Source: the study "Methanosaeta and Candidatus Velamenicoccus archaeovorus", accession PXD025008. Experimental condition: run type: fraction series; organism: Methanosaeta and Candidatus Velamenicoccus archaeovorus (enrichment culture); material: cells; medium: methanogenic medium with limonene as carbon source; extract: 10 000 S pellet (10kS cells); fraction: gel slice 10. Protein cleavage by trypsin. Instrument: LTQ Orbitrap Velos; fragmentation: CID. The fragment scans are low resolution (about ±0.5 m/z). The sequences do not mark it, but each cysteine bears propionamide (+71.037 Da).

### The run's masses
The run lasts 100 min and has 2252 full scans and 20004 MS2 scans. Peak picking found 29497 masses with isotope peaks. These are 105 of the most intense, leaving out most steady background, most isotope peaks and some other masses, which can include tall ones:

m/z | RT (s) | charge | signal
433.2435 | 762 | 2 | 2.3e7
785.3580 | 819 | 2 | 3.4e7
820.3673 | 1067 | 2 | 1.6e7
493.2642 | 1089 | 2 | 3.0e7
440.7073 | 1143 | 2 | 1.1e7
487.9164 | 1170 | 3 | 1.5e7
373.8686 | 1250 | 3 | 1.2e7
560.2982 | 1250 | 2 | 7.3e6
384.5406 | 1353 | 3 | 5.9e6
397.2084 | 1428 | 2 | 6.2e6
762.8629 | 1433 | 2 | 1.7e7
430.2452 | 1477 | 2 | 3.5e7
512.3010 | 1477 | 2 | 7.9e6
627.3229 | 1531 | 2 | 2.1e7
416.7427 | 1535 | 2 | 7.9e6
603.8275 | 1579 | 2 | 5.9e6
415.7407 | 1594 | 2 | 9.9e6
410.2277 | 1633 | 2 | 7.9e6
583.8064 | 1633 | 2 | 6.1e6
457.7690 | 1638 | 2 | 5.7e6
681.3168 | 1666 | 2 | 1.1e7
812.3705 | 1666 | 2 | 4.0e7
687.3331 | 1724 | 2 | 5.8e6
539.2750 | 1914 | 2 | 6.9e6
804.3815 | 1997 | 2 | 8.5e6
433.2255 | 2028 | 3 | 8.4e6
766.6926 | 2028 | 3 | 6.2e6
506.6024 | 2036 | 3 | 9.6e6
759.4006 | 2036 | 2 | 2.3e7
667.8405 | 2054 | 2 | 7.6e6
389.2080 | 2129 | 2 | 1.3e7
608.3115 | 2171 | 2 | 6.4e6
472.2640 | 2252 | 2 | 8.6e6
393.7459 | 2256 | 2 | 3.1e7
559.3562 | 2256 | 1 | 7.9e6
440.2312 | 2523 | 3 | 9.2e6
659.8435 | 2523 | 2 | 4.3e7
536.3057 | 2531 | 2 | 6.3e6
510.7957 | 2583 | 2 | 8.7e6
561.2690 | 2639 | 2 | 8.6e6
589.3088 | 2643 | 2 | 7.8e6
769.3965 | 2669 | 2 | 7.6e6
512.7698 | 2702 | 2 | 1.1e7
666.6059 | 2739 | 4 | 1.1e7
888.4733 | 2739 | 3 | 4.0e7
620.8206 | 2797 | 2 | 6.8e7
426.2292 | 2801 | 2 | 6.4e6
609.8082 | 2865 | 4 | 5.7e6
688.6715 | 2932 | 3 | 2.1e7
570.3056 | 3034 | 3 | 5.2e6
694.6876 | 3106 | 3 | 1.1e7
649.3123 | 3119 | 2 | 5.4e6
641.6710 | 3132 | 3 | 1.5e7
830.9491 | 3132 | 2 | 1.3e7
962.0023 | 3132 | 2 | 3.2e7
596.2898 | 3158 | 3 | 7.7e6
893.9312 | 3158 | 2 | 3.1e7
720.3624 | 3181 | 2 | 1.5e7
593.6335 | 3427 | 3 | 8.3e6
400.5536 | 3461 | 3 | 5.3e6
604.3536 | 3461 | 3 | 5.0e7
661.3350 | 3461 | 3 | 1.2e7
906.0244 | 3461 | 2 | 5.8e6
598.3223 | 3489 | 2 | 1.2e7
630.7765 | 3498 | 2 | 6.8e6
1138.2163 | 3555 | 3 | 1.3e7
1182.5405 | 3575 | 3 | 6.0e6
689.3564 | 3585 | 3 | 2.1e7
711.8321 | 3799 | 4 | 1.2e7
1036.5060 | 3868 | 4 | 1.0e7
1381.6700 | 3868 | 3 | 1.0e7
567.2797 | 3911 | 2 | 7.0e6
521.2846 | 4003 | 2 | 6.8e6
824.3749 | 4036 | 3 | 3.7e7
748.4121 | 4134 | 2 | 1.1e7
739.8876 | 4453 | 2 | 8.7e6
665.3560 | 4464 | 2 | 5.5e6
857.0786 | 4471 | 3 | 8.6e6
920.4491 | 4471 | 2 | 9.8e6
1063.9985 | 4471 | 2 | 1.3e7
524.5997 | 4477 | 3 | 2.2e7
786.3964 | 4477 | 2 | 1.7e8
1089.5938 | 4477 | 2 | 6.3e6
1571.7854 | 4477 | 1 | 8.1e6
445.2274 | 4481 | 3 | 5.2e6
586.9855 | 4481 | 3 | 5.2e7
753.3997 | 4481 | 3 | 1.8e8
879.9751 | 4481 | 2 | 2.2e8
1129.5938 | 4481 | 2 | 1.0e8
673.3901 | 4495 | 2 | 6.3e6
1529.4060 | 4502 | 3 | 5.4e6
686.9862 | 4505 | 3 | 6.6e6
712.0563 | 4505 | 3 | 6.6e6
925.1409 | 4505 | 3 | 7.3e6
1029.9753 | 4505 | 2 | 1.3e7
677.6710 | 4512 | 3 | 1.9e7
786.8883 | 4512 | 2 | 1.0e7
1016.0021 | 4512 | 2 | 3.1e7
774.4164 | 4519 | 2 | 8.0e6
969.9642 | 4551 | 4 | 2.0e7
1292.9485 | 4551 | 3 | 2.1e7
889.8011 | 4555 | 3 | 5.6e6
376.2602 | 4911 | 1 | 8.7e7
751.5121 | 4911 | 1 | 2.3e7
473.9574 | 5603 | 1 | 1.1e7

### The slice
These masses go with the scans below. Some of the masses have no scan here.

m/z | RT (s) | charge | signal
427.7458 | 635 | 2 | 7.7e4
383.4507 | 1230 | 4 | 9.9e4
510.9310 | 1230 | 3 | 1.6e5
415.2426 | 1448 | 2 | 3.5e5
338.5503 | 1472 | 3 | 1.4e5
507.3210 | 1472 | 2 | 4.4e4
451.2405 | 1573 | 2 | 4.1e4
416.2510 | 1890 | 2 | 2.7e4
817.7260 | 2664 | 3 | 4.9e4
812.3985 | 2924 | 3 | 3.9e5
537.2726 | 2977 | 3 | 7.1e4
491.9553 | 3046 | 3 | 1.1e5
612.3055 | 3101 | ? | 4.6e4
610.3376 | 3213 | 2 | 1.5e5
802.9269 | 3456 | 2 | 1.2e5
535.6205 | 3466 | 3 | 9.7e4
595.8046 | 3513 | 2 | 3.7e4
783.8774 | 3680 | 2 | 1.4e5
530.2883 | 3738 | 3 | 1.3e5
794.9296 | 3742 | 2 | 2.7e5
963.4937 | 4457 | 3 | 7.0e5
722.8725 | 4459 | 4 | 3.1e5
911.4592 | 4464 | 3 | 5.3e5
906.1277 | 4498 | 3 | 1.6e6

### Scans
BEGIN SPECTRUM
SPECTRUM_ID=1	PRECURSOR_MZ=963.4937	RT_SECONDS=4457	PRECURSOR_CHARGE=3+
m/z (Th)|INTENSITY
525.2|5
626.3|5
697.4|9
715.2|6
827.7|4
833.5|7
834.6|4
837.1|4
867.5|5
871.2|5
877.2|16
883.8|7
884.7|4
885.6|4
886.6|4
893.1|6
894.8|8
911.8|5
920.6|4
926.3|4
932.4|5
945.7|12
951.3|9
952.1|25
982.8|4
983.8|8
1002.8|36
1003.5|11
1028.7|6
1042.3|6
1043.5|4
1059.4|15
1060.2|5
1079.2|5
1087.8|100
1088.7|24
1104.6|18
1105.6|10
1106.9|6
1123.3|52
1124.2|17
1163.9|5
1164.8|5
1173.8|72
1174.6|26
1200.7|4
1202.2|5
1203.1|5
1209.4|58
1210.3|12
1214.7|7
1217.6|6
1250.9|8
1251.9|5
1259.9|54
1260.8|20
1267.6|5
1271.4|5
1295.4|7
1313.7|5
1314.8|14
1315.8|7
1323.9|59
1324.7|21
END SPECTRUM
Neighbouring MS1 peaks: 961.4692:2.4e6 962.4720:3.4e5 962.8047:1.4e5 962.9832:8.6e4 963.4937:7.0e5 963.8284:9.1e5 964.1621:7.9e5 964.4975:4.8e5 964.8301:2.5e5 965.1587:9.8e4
Labelled peaks: y(7) (833.5) | y(8) (932.4) | y(10) (1104.6) | y(11) (1217.6) | y(16)^2 (894.8) | y(17)^2 (952.1) | y(18)^2 (1002.8) | y(19)^2 (1059.4) | y(20)^2 (1087.8) | y(21)^2 (1123.3) | y(22)^2 (1173.8) | y(23)^2 (1209.4) | y(24)^2 (1259.9) | y(25)^2 (1295.4) | y(26)^2 (1323.9) | b(18)^2 (893.1) | b(21)^2 (1028.7) | b(24)^2 (1202.2) | y(24)-H2O^2 (1250.9) | b(6)-H2O (525.2) | b(8)-H2O (697.4) | b(10)-H2O (867.5) | y(7) M+1 (834.6) | y(10) M+1 (1105.6)
First choice: IEGATATAGITDYAQHALGDVTFVELPK
Est. probability: 0.99
Also possible: none close

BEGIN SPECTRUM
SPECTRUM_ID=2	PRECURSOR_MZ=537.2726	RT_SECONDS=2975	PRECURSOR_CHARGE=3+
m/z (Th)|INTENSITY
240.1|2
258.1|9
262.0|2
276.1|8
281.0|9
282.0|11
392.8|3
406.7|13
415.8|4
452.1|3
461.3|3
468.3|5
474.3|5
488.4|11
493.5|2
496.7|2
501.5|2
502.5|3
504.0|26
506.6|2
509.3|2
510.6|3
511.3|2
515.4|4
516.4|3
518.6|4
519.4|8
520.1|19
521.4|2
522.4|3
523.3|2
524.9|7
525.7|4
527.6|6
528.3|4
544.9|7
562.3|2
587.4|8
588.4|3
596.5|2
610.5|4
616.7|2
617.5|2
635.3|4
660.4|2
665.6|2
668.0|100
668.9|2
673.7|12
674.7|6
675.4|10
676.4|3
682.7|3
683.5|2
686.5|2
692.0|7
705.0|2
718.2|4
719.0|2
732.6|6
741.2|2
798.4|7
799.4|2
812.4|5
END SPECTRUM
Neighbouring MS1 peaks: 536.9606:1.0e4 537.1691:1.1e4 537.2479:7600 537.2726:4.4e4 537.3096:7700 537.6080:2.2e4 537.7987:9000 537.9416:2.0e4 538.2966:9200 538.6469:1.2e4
Labelled peaks: y(2) (276.1) | y(5) (635.3) | y(6) (798.4) | y(7)^2 (468.3) | y(8)^2 (524.9) | b(4) (562.3) | b(4)^2 (282.0) | b(5) (675.4) | b(6) (812.4) | b(6)^2 (406.7) | b(7)^2 (488.4) | b(8)^2 (544.9) | b(10)^2 (668.0) | y(2)-H2O (258.1) | b(5) M+1 (676.4) | y(6) M+1 (799.4)
First choice: RLEYIHYLMDEK
Est. probability: 0.99
Also possible: none close

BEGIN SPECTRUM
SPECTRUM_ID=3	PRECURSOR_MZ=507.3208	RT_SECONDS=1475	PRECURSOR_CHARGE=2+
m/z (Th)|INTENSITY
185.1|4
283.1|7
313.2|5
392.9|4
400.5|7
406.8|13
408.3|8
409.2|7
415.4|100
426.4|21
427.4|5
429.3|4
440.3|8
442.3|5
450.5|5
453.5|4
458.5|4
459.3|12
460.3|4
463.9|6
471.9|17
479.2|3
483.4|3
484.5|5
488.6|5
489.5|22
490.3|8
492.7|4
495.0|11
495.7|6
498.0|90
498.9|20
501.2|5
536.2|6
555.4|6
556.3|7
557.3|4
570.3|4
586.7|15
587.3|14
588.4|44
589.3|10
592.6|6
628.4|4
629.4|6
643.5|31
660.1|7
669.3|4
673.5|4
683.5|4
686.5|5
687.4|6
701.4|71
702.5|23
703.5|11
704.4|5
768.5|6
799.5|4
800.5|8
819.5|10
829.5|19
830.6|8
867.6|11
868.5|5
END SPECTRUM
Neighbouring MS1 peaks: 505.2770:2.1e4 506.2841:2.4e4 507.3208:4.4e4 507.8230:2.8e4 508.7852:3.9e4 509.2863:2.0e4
Labelled peaks: y(5) (459.3) | y(6) (588.4) | y(7) (701.4) | y(8) (829.5) | y(8)^2 (415.4) | y(9)^2 (471.9) | b(2) (185.1) | b(3) (313.2) | b(4) (426.4) | b(5) (555.4) | b(8) (768.5) | b(9) (867.6) | y(5)-NH3 (442.3) | y(6)-H2O (570.3) | y(7)-H2O (683.5) | b(4)-H2O (408.3) | precursor-H2O^2 (498.0) | b(4) M+1 (427.4) | y(5) M+1 (460.3) | y(6) M+1 (589.3) | y(7) M+1 (702.5) | y(8) M+1 (830.6) | b(9) M+1 (868.5)
First choice: ALKIEGGVVK
Est. probability: 0.99
Also possible: none close

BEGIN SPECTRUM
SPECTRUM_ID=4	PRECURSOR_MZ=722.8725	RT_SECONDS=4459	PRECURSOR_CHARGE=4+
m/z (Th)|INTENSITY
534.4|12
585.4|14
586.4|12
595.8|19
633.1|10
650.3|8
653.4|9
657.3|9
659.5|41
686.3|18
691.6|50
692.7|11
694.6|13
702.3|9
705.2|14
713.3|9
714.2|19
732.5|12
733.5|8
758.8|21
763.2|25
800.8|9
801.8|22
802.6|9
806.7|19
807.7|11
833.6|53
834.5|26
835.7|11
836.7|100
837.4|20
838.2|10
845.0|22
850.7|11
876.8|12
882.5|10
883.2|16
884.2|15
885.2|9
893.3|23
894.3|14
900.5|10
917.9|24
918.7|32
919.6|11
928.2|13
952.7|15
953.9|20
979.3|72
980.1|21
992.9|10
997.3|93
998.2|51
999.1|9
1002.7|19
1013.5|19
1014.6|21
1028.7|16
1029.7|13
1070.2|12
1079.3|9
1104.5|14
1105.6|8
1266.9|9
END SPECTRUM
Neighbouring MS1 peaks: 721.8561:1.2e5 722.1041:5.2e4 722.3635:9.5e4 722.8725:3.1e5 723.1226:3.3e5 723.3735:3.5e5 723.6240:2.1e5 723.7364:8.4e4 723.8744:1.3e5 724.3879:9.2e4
The same neutral mass as scan 1, at another charge and at about the same time. Shared peaks include scan 1's b(18)^2, b(21)^2, y(7), y(10) and y(18)^2.
Labelled peaks: y(5) (585.4) | y(6) (732.5) | y(7) (833.6) | y(10) (1104.5) | y(18)^2 (1002.7) | b(17)^2 (836.7) | b(18)^2 (893.3) | b(20)^2 (979.3) | b(21)^2 (1028.7) | b(25)^2 (1266.9) | b(14)-H2O^2 (659.5) | y(7) M+1 (834.5) | y(10) M+1 (1105.6)
First choice: IEGATATAGITDYAQHALGDVTFVELPK
Est. probability: 0.90
Also possible: none close

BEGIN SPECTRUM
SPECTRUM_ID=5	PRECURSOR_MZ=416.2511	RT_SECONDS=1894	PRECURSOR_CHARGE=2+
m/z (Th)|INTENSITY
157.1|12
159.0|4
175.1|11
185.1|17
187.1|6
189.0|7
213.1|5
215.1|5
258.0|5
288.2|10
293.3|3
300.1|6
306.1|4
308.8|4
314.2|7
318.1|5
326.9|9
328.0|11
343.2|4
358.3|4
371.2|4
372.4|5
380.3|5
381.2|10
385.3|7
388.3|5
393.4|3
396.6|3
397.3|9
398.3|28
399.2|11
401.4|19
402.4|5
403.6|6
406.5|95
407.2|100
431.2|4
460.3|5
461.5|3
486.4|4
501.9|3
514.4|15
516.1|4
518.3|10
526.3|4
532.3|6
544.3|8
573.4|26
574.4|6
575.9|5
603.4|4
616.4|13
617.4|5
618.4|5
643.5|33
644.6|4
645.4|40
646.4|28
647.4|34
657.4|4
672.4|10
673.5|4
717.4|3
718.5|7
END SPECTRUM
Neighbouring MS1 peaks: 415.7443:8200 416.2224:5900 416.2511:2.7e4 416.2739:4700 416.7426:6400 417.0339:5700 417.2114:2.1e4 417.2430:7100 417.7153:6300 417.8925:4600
Labelled peaks: y(1) (175.1) | y(3) (401.4) | b(2) (215.1) | b(4) (431.2) | b(5) (544.3) | b(6) (657.4) | y(1)-H2O (157.1) | b(5)-H2O (526.3) | a(2) (187.1) | y(2) or a(3) (288.2) | precursor-H2O^2 (407.2) | y(3) M+1 (402.4)
First choice: TLTDLLR
Est. probability: 0.55
Also possible: TLSELIR (prob. 0.10)

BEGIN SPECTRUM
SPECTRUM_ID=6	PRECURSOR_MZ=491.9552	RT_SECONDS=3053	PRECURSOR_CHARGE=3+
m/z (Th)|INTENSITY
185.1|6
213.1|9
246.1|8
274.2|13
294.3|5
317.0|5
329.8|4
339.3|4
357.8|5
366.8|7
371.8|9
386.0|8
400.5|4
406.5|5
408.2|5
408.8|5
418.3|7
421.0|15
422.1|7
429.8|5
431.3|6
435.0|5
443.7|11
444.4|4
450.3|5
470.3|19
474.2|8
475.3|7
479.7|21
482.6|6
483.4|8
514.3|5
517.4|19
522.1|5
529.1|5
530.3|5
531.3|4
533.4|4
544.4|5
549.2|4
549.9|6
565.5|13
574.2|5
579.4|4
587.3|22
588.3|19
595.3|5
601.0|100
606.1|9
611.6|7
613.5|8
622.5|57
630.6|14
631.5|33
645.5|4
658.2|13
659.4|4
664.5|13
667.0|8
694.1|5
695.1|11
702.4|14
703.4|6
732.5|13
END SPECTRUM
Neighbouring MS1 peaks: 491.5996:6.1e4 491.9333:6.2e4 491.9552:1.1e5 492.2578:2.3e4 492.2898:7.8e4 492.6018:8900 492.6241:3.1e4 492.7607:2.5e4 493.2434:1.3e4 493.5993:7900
Labelled peaks: y(2) (246.1) | y(4) (418.3) | y(5) (517.4) | y(8) (732.5) | y(13)^2 (631.5) | b(2) (213.1) | b(6) (613.5) | b(7)^2 (371.8) | b(9)^2 (443.7) | b(14)^2 (664.5) | y(13)-H2O^2 (622.5) | b(10)-H2O^2 (470.3) | b(13)-H2O^2 (606.1)
First choice: VLLSSIEGSAVTAVK
Est. probability: 0.99
Also possible: none close

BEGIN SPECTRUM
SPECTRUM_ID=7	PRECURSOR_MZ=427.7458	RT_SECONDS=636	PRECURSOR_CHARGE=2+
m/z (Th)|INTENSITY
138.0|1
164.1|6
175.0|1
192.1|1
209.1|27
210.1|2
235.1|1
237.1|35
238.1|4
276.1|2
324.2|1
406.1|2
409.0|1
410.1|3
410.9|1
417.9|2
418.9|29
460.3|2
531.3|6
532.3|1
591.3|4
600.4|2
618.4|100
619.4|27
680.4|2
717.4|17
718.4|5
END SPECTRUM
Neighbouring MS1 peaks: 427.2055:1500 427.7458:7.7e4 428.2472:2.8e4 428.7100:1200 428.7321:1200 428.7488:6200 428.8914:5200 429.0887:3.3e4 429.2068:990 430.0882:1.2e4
Labelled peaks: y(4) (460.3) | y(5) (531.3) | y(6) (618.4) | y(7) (717.4) | b(2) (237.1) | b(7) (680.4) | b(6)-H2O (591.3) | a(2) (209.1) | precursor-H2O^2 (418.9) | y(5) M+1 (532.3) | y(6) M+1 (619.4) | y(7) M+1 (718.4)
First choice: HVSATLAR
Est. probability: 0.99
Also possible: none close

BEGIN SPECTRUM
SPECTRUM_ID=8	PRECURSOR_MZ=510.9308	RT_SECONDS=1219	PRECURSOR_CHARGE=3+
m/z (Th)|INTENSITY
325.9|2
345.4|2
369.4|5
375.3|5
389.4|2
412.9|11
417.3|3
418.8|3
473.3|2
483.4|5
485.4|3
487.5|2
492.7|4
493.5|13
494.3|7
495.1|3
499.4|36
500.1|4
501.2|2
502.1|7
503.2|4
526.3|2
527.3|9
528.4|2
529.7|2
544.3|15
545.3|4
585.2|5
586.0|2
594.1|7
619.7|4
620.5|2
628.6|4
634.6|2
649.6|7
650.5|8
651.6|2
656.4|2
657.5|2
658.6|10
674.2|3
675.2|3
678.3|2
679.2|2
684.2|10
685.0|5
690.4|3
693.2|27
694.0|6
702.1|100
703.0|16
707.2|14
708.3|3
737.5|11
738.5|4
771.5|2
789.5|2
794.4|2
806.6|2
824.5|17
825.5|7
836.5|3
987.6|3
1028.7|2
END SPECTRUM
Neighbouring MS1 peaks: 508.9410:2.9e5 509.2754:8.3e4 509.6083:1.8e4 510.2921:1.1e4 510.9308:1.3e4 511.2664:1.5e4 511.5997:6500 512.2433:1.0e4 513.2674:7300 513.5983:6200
Labelled peaks: y(3) (375.3) | y(5) (650.5) | y(6) (737.5) | y(6)^2 (369.4) | y(7) (824.5) | y(7)^2 (412.9) | y(8) (987.6) | y(11)^2 (658.6) | y(12)^2 (702.1) | b(4) (473.3) | b(5) (544.3) | b(7) (794.4) | b(9) (1028.7) | b(5)-H2O (526.3) | b(5)-NH3 (527.3) | b(6)-NH3 (690.4) | b(12)-H2O^2 or b(12)-NH3^2 (684.2) | b(12)^2 or y(12)-H2O^2 (693.2) | b(5)-NH3 M+1 (528.4) | b(5) M+1 (545.3) | y(5) M+1 (651.6) | y(6) M+1 (738.5) | y(7) M+1 (825.5)
First choice: KSEQAYSSFKVEK
Est. probability: 0.99
Also possible: none close

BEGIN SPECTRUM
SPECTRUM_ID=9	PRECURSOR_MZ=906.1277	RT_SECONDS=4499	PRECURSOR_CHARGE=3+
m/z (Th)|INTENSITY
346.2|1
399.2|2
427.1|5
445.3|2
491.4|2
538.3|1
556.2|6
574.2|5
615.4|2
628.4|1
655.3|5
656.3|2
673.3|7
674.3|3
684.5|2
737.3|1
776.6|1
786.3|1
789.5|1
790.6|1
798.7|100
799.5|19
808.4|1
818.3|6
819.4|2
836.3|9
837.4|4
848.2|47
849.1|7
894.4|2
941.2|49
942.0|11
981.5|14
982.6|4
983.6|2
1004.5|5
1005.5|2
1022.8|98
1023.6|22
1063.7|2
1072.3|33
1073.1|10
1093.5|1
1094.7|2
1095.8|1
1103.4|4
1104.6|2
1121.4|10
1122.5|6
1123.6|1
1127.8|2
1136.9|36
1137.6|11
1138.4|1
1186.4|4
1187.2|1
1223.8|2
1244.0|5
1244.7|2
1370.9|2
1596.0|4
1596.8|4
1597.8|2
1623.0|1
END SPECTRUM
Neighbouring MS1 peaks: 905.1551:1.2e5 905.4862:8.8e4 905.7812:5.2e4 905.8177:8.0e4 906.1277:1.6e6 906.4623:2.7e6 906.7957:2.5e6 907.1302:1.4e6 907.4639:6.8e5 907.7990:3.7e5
Labelled peaks: y(9) (981.5) | y(15) (1596.0) | y(15)^2 (798.7) | y(16)^2 (848.2) | y(17)^2 (941.2) | y(18)^2 (1022.8) | y(19)^2 (1072.3) | y(20)^2 (1136.9) | b(5) (574.2) | b(6) (673.3) | b(7) (836.3) | b(9) (1121.4) | b(4)-H2O (427.1) | b(5)-H2O (556.2) | b(6)-H2O (655.3) | b(7)-H2O (818.3) | b(8)-H2O (1004.5) | b(9)-H2O (1103.4) | b(6)-H2O M+1 (656.3) | b(6) M+1 (674.3) | b(7)-H2O M+1 (819.4) | b(7) M+1 (837.4) | y(9) M+1 (982.6) | b(8)-H2O M+1 (1005.5) | b(9)-H2O M+1 (1104.6) | b(9) M+1 (1122.5) | y(15) M+1 (1596.8)
First choice: ETDVEVYWVPGAFEIPTVAMHVVK
Est. probability: 0.99
Also possible: none close

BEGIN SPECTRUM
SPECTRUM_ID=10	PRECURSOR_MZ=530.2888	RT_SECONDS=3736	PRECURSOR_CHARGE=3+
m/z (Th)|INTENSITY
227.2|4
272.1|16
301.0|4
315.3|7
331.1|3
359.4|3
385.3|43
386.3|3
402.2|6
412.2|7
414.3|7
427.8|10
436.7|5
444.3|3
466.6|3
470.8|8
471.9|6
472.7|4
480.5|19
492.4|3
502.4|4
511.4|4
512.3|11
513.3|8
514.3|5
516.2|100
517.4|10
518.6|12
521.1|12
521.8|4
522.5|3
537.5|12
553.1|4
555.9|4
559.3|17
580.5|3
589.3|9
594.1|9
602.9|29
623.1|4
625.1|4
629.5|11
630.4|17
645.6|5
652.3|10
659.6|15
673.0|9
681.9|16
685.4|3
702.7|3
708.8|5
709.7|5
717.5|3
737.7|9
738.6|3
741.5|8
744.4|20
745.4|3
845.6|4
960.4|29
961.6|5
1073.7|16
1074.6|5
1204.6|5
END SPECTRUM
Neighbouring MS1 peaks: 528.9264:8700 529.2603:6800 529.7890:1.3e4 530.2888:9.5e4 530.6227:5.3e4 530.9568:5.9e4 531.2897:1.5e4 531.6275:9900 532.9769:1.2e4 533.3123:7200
Labelled peaks: y(2) (272.1) | y(3) (385.3) | y(4) (516.2) | y(5) (629.5) | y(5)^2 (315.3) | y(6) (744.4) | y(7)^2 (436.7) | y(8)^2 (480.5) | y(10)^2 (589.3) | y(12)^2 (681.9) | b(2) (227.2) | b(4) (412.2) | b(5) (559.3) | b(6) (630.4) | b(7)^2 (359.4) | b(8) (845.6) | b(9) (960.4) | b(10) (1073.7) | b(10)^2 (537.5) | b(11) (1204.6) | b(11)^2 (602.9) | b(12)^2 (659.6) | y(7)-H2O^2 (427.8) | y(12)-H2O^2 (673.0) | b(8)-H2O^2 (414.3) | y(3) M+1 (386.3) | y(4) M+1 (517.4) | y(6) M+1 (745.4) | b(9) M+1 (961.6) | b(10) M+1 (1074.6)
First choice: LINAFASQDLMLPR
Est. probability: 0.99
Also possible: none close

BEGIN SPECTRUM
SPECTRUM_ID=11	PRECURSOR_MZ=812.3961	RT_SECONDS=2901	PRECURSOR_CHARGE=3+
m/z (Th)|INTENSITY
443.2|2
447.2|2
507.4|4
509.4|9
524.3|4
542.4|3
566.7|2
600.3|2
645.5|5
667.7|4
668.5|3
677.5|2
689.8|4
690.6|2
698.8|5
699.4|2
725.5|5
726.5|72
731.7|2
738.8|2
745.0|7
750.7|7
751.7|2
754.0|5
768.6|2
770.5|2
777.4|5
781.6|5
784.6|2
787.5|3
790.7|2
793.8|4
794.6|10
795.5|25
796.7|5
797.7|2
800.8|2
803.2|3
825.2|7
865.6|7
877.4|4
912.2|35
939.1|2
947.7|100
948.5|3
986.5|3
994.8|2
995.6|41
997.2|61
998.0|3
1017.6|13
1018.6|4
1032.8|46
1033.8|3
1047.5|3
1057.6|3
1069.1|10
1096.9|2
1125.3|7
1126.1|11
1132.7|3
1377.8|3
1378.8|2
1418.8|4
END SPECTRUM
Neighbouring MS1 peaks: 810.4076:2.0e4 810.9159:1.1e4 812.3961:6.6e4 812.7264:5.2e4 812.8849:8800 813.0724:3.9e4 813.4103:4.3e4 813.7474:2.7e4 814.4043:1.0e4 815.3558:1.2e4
Labelled peaks: y(4) (507.4) | y(6) (677.5) | y(9) (1017.6) | y(9)^2 (509.4) | y(10) (1132.7) | y(16)^2 (825.2) | y(17)^2 (912.2) | y(18)^2 (947.7) | y(19)^2 (997.2) | y(20)^2 (1032.8) | b(5) (443.2) | b(6) (542.4) | b(12) (1057.6) | b(15) (1418.8) | b(6)-H2O (524.3) | y(9) M+1 (1018.6)
First choice: GEGQAVACGGGVFVDPENIGTMKK
Est. probability: 0.99
Also possible: none close

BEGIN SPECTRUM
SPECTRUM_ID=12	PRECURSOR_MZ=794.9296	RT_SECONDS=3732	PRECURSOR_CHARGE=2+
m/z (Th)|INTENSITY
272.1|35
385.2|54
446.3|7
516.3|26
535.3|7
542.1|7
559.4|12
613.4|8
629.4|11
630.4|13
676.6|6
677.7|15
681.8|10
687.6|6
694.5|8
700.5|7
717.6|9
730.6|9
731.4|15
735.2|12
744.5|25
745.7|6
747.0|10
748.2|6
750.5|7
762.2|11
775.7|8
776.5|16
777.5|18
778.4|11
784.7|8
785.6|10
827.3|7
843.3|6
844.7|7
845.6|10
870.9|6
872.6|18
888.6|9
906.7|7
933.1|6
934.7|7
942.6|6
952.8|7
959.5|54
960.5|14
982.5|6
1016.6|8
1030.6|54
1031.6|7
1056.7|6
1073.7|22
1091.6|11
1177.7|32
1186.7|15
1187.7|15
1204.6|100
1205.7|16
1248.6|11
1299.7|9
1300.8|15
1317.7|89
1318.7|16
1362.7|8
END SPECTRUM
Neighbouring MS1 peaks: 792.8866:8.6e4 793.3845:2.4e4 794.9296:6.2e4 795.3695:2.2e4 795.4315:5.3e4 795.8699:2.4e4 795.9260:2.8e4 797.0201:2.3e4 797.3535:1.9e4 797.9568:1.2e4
Same neutral mass as scan 10, in a different charge state and at about the same time. The peaks in common include that scan's b(10), b(11), y(2), y(3), y(4), y(5), y(6) and y(12)^2.
Labelled peaks: y(2) (272.1) | y(3) (385.2) | y(4) (516.3) | y(5) (629.4) | y(6) (744.5) | y(7) (872.6) | y(8) (959.5) | y(9) (1030.6) | y(10) (1177.7) | y(11) (1248.6) | y(12) (1362.7) | y(12)^2 (681.8) | b(5) (559.4) | b(6) (630.4) | b(8) (845.6) | b(9) (960.5) | b(10) (1073.7) | b(11) (1204.6) | b(12) (1317.7) | b(6)-NH3 (613.4) | b(7)-NH3 (700.5) | b(8)-H2O (827.3) | b(10)-NH3 (1056.7) | b(11)-H2O (1186.7) | b(12)-H2O (1299.7) | b(12)-NH3 (1300.8) | y(6) M+1 (745.7) | y(9) M+1 (1031.6) | b(11) M+1 (1205.7) | b(12) M+1 (1318.7)
First choice: LINAFASQDLMLPR
Est. probability: 0.99
Also possible: none close

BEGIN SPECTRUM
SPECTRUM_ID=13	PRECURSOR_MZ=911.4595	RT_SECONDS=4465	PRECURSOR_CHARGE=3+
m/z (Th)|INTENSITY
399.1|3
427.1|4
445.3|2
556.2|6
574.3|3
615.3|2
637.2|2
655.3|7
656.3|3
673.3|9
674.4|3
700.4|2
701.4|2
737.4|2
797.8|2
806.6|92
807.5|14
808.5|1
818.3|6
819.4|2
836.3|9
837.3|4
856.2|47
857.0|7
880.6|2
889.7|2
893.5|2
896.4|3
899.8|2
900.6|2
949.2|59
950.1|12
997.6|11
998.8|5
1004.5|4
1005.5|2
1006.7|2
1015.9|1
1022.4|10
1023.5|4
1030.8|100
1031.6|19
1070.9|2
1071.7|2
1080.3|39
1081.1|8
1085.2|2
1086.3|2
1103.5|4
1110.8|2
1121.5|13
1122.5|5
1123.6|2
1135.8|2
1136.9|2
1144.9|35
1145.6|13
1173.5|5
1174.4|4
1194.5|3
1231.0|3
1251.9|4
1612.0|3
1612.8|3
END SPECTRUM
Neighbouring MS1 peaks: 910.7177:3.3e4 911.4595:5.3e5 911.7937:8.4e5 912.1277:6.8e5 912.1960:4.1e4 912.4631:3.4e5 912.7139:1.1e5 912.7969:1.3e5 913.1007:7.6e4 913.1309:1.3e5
Compared with scan 9, the neutral mass is about 16.00 Da heavier. Shared peaks include that scan's b(5), b(6), b(7) and b(9). Moved by the same mass, divided by the ion's charge: scan 9's y(9) to 997.6, y(15) to 1612.0, y(15)^2 to 806.6, y(16)^2 to 856.2, y(17)^2 to 949.2.
Labelled peaks: y(6) (700.4) | y(9) (997.6) | y(15) (1612.0) | y(15)^2 (806.6) | y(16)^2 (856.2) | y(17)^2 (949.2) | y(18)^2 (1030.8) | y(19)^2 (1080.3) | y(20)^2 (1144.9) | b(4) (445.3) | b(5) (574.3) | b(6) (673.3) | b(7) (836.3) | b(8) (1022.4) | b(9) (1121.5) | b(4)-H2O (427.1) | b(5)-H2O (556.2) | b(6)-H2O (655.3) | b(7)-H2O (818.3) | b(8)-H2O (1004.5) | b(9)-H2O (1103.5) | b(6)-H2O M+1 (656.3) | b(6) M+1 (674.4) | b(7)-H2O M+1 (819.4) | b(7) M+1 (837.3) | b(8)-H2O M+1 (1005.5) | b(8) M+1 (1023.5) | b(9) M+1 (1122.5) | y(15) M+1 (1612.8)
First choice: ETDVEVYWVPGAFEIPTVAM(+15.99)HVVK
Est. probability: 0.99
Also possible: none close

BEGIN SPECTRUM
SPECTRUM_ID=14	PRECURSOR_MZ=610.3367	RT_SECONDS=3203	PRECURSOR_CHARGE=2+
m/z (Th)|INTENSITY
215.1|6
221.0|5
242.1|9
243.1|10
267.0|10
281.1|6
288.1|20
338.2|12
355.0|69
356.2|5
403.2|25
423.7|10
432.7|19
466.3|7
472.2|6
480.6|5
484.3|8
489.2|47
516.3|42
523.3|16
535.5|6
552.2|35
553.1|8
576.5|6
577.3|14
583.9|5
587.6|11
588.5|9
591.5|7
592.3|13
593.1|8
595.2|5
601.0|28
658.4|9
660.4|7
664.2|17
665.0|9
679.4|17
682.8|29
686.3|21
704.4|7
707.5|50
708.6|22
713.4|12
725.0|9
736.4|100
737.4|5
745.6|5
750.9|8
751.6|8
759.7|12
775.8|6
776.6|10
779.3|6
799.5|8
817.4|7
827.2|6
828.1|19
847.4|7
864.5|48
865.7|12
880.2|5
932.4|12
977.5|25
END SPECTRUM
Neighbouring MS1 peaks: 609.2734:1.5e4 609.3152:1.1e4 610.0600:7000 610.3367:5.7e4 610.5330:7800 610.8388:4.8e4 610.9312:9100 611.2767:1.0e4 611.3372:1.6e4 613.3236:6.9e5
Labelled peaks: y(2) (288.1) | y(3) (403.2) | y(4) (516.3) | y(5) (679.4) | y(6) (736.4) | y(7) (864.5) | y(7)^2 (432.7) | y(8) (977.5) | y(8)^2 (489.2) | b(2) (243.1) | b(3) (356.2) | b(4) (484.3) | b(6) (704.4) | b(7) (817.4) | b(8) (932.4) | y(7)-NH3 (847.4) | b(3)-H2O (338.2) | b(4)-H2O (466.3) | b(5)-H2O (523.3) | b(6)-H2O (686.3) | b(7)-H2O (799.5) | a(2) (215.1) | y(6) M+1 (737.4)
First choice: EIIQGYIDLR
Est. probability: 0.99
Also possible: none close

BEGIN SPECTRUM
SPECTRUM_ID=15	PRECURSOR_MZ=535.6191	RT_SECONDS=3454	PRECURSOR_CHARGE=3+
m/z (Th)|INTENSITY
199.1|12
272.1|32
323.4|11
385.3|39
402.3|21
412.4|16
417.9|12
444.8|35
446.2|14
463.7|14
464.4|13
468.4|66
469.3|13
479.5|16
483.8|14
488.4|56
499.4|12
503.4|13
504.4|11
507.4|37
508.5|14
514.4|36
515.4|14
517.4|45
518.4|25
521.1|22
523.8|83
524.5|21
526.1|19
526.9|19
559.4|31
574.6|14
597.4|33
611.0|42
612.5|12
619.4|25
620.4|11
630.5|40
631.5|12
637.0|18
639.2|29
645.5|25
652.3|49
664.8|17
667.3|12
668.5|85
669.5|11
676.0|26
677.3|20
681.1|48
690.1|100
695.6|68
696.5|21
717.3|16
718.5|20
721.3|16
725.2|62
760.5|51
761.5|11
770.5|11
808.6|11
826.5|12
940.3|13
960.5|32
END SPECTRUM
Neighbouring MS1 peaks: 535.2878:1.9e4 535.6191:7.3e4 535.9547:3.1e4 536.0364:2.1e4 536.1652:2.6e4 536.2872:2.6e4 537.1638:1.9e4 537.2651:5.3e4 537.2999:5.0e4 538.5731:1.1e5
Compared with scan 12, this peptide measures about 15.99 Da heavier. The peaks in common include that scan's b(5), b(6), b(9), y(2) and y(3). Shifted by that mass, divided by the ion's charge: scan 12's y(5) to 645.5, y(6) to 760.5, y(12)^2 to 690.1.
Labelled peaks: y(2) (272.1) | y(3) (385.3) | y(5) (645.5) | y(6) (760.5) | y(7)^2 (444.8) | y(8)^2 (488.4) | y(9)^2 (523.8) | y(10)^2 (597.4) | y(12)^2 (690.1) | b(4) (412.4) | b(5) (559.4) | b(6) (630.5) | b(9) (960.5) | b(11)^2 (611.0) | y(4)-H2O (514.4) | y(4)-H2O M+1 (515.4) | b(6) M+1 (631.5) | y(6) M+1 (761.5)
First choice: LINAFASQDLM(+15.99)LPR
Est. probability: 0.99
Also possible: none close

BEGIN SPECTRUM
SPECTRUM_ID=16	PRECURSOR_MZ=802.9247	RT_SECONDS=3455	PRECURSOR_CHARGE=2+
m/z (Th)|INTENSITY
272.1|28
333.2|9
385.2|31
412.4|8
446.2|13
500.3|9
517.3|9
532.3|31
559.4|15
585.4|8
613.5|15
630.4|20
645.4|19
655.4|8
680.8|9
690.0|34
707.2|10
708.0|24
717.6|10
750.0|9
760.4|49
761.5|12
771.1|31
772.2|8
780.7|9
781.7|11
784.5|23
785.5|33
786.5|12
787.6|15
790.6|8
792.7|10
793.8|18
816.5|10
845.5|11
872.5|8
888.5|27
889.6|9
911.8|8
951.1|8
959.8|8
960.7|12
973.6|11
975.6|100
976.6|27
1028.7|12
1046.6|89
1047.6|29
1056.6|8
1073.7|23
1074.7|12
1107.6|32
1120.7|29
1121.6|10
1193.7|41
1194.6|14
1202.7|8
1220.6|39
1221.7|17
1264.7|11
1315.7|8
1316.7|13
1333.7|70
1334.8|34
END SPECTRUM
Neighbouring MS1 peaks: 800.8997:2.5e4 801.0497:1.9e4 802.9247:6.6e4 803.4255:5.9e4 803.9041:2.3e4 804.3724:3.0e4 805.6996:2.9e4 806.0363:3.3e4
Same neutral mass as scan 15, in a different charge state and at about the same time. Shared peaks include scan 15's b(5), b(6), b(9), y(2), y(3), y(5), y(6) and y(12)^2.
Labelled peaks: y(2) (272.1) | y(3) (385.2) | y(4) (532.3) | y(5) (645.4) | y(6) (760.4) | y(7) (888.5) | y(8) (975.6) | y(9) (1046.6) | y(10) (1193.7) | y(11) (1264.7) | y(12)^2 (690.0) | b(4) (412.4) | b(5) (559.4) | b(6) (630.4) | b(7) (717.6) | b(8) (845.5) | b(9) (960.7) | b(10) (1073.7) | b(11) (1220.6) | b(12) (1333.7) | b(6)-NH3 (613.5) | b(10)-NH3 (1056.6) | b(11)-H2O (1202.7) | b(12)-H2O (1315.7) | b(12)-NH3 (1316.7) | y(6) M+1 (761.5) | y(7) M+1 (889.6) | y(8) M+1 (976.6) | y(9) M+1 (1047.6) | b(10) M+1 (1074.7) | y(10) M+1 (1194.6) | b(11) M+1 (1221.7) | b(12) M+1 (1334.8)
First choice: LINAFASQDLM(+15.99)LPR
Est. probability: 0.99
Also possible: none close

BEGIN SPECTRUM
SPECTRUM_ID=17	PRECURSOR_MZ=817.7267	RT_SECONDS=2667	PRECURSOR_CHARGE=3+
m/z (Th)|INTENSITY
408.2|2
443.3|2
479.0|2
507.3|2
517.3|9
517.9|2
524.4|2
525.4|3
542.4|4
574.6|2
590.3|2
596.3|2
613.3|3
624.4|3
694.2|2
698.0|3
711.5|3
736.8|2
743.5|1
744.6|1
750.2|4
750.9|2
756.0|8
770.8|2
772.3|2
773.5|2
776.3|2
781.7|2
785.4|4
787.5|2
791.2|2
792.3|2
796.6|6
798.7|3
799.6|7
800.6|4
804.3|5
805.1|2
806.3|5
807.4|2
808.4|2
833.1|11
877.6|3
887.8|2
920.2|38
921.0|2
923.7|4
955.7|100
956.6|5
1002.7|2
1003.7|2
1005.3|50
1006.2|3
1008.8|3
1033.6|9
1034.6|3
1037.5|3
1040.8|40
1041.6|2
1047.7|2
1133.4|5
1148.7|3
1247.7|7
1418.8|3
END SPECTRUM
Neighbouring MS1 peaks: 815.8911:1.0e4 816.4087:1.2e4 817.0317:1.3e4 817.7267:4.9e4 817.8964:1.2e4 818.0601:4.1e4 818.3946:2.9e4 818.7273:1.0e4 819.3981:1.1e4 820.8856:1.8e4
Compared with scan 11, this peptide measures about 15.99 Da heavier. Shared peaks include that scan's b(5), b(6) and b(15). Moved by the same mass, divided by the ion's charge: that scan's y(9) to 1033.6, y(9)^2 to 517.3, y(10) to 1148.7, y(16)^2 to 833.1, y(17)^2 to 920.2.
Labelled peaks: y(9) (1033.6) | y(9)^2 (517.3) | y(10) (1148.7) | y(11) (1247.7) | y(11)^2 (624.4) | y(12)^2 (698.0) | y(16)^2 (833.1) | y(17)^2 (920.2) | y(18)^2 (955.7) | y(19)^2 (1005.3) | y(20)^2 (1040.8) | y(22)^2 (1133.4) | y(22)^3 (756.0) | b(5) (443.3) | b(6) (542.4) | b(7) (613.3) | b(15) (1418.8) | b(6)-NH3 (525.4) | y(9) M+1 (1034.6)
First choice: GEGQAVACGGGVFVDPENIGTM(+15.99)KK
Est. probability: 0.99
Also possible: none close

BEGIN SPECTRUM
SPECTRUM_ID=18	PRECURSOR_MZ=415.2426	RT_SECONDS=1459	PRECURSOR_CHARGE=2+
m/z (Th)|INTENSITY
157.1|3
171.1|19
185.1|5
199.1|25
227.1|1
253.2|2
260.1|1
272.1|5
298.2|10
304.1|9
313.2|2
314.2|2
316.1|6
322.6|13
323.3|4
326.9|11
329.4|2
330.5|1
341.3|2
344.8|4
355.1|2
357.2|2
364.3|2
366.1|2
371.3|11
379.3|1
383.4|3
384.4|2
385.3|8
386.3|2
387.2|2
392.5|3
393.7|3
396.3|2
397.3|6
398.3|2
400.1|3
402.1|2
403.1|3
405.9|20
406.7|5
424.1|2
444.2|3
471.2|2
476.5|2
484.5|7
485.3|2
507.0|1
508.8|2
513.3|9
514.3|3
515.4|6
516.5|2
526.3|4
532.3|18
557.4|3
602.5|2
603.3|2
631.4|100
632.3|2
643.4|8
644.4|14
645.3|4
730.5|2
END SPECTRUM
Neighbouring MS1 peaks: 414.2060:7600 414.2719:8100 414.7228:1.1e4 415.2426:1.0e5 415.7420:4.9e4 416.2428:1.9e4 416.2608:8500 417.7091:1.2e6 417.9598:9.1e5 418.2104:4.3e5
Labelled peaks: y(2) (304.1) | y(4) (532.3) | y(5) (631.4) | y(5)^2 (316.1) | b(2) (199.1) | b(3) (298.2) | b(5) (526.3) | y(1)-H2O (157.1) | a(2) (171.1) | y(5) M+1 (632.3)
First choice: VVVIDER
Est. probability: 0.85
Also possible: none close

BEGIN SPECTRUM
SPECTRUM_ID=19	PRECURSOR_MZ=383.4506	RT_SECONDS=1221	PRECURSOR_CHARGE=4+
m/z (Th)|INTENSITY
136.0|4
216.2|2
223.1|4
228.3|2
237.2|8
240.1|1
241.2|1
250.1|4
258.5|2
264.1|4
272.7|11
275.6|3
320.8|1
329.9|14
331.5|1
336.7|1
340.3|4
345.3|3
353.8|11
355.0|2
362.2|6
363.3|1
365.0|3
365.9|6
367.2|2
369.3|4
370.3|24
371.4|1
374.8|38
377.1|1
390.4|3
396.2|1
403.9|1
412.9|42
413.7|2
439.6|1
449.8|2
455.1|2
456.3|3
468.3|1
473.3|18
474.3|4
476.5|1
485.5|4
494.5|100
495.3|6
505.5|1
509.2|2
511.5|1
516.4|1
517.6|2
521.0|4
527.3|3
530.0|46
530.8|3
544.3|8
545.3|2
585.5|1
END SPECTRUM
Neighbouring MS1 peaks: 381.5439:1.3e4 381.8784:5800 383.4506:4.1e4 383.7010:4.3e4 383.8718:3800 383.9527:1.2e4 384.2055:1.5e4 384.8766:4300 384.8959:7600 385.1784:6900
The same neutral mass as scan 8, in a different charge state and at about the same time. Shared peaks include scan 8's b(4), b(5), y(6)^2 and y(7)^2.
Labelled peaks: y(6)^2 (369.3) | y(7)^2 (412.9) | y(8)^2 (494.5) | y(8)^3 (329.9) | y(9)^2 (530.0) | y(9)^3 (353.8) | b(4) (473.3) | b(5) (544.3) | b(5)^2 (272.7) | b(5)-NH3 (527.3) | Imm-Y (136.0) | b(4) M+1 (474.3) | b(5) M+1 (545.3)
First choice: KSEQAYSSFKVEK
Est. probability: 0.99
Also possible: none close

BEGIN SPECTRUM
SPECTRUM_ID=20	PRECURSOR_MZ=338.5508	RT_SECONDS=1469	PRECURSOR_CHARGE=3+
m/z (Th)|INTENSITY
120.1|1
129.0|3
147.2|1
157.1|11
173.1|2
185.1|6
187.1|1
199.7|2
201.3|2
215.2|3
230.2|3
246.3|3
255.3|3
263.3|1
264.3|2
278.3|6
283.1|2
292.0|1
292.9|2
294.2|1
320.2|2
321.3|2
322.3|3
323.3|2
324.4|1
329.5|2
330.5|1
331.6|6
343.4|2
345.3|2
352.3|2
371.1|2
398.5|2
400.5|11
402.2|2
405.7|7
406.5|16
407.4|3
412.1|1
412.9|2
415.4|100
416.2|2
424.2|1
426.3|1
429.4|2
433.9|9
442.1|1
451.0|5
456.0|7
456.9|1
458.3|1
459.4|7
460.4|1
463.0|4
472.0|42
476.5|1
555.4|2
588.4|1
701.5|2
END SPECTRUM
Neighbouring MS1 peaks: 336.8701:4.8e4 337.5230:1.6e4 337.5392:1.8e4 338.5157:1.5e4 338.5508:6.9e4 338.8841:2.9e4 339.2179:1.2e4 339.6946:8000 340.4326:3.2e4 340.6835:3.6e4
The same neutral mass as scan 3, at another charge and at about the same time. The peaks in common include scan 3's b(2), b(5), y(5), y(7), y(8)^2 and y(9)^2.
Labelled peaks: y(2) (246.3) | y(5) (459.4) | y(5)^2 (230.2) | y(7) (701.5) | y(8)^2 (415.4) | y(9)^2 (472.0) | b(2) (185.1) | b(5) (555.4) | b(5)^2 (278.3) | y(8)-H2O^2 (406.5) | a(2) or b(3)^2 (157.1) | y(5) M+1 (460.4)
First choice: ALKIEGGVVK
Est. probability: 0.99
Also possible: none close

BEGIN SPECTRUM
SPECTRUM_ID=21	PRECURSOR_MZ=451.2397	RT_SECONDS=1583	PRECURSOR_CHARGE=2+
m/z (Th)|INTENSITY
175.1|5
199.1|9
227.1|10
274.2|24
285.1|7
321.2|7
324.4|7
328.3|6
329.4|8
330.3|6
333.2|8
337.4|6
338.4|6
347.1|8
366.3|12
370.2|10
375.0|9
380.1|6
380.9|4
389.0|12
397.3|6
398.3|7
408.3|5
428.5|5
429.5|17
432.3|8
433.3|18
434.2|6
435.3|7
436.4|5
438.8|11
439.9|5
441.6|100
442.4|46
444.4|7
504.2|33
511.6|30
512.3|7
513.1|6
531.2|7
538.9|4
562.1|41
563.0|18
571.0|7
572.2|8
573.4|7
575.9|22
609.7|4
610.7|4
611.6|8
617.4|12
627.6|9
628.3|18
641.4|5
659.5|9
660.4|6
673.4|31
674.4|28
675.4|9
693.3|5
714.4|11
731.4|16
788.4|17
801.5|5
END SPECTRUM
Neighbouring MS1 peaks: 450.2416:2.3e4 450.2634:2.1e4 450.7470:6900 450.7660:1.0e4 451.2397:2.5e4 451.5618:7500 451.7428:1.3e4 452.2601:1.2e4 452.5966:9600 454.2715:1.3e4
Labelled peaks: y(1) (175.1) | y(2) (274.2) | y(4) (504.2) | y(5) (617.4) | y(6) (731.4) | y(6)^2 (366.3) | y(7) (788.4) | b(3) (285.1) | b(4) (398.3) | b(6) (628.3) | a(4) (370.2)
First choice: IGNIDDVR
Est. probability: 0.98
Also possible: none close

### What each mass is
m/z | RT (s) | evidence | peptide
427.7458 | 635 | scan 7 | HVSATLAR
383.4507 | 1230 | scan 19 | KSEQAYSSFKVEK
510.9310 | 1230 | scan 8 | KSEQAYSSFKVEK
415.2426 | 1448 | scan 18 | VVVIDER
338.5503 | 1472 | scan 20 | ALKIEGGVVK
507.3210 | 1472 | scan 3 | ALKIEGGVVK
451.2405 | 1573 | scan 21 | IGNIDDVR
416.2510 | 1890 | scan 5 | TLTDLLR (uncertain)
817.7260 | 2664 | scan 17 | GEGQAVACGGGVFVDPENIGTM(+15.99)KK
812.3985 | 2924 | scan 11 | GEGQAVACGGGVFVDPENIGTMKK
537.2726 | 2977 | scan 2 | RLEYIHYLMDEK
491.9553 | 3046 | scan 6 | VLLSSIEGSAVTAVK
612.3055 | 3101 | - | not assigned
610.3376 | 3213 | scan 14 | EIIQGYIDLR
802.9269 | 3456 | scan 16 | LINAFASQDLM(+15.99)LPR
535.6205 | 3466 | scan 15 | LINAFASQDLM(+15.99)LPR
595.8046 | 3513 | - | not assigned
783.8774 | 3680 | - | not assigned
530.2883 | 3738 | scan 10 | LINAFASQDLMLPR
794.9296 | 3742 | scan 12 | LINAFASQDLMLPR
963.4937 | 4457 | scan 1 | IEGATATAGITDYAQHALGDVTFVELPK
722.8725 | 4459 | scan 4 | IEGATATAGITDYAQHALGDVTFVELPK
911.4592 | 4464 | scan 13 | ETDVEVYWVPGAFEIPTVAM(+15.99)HVVK
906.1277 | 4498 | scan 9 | ETDVEVYWVPGAFEIPTVAMHVVK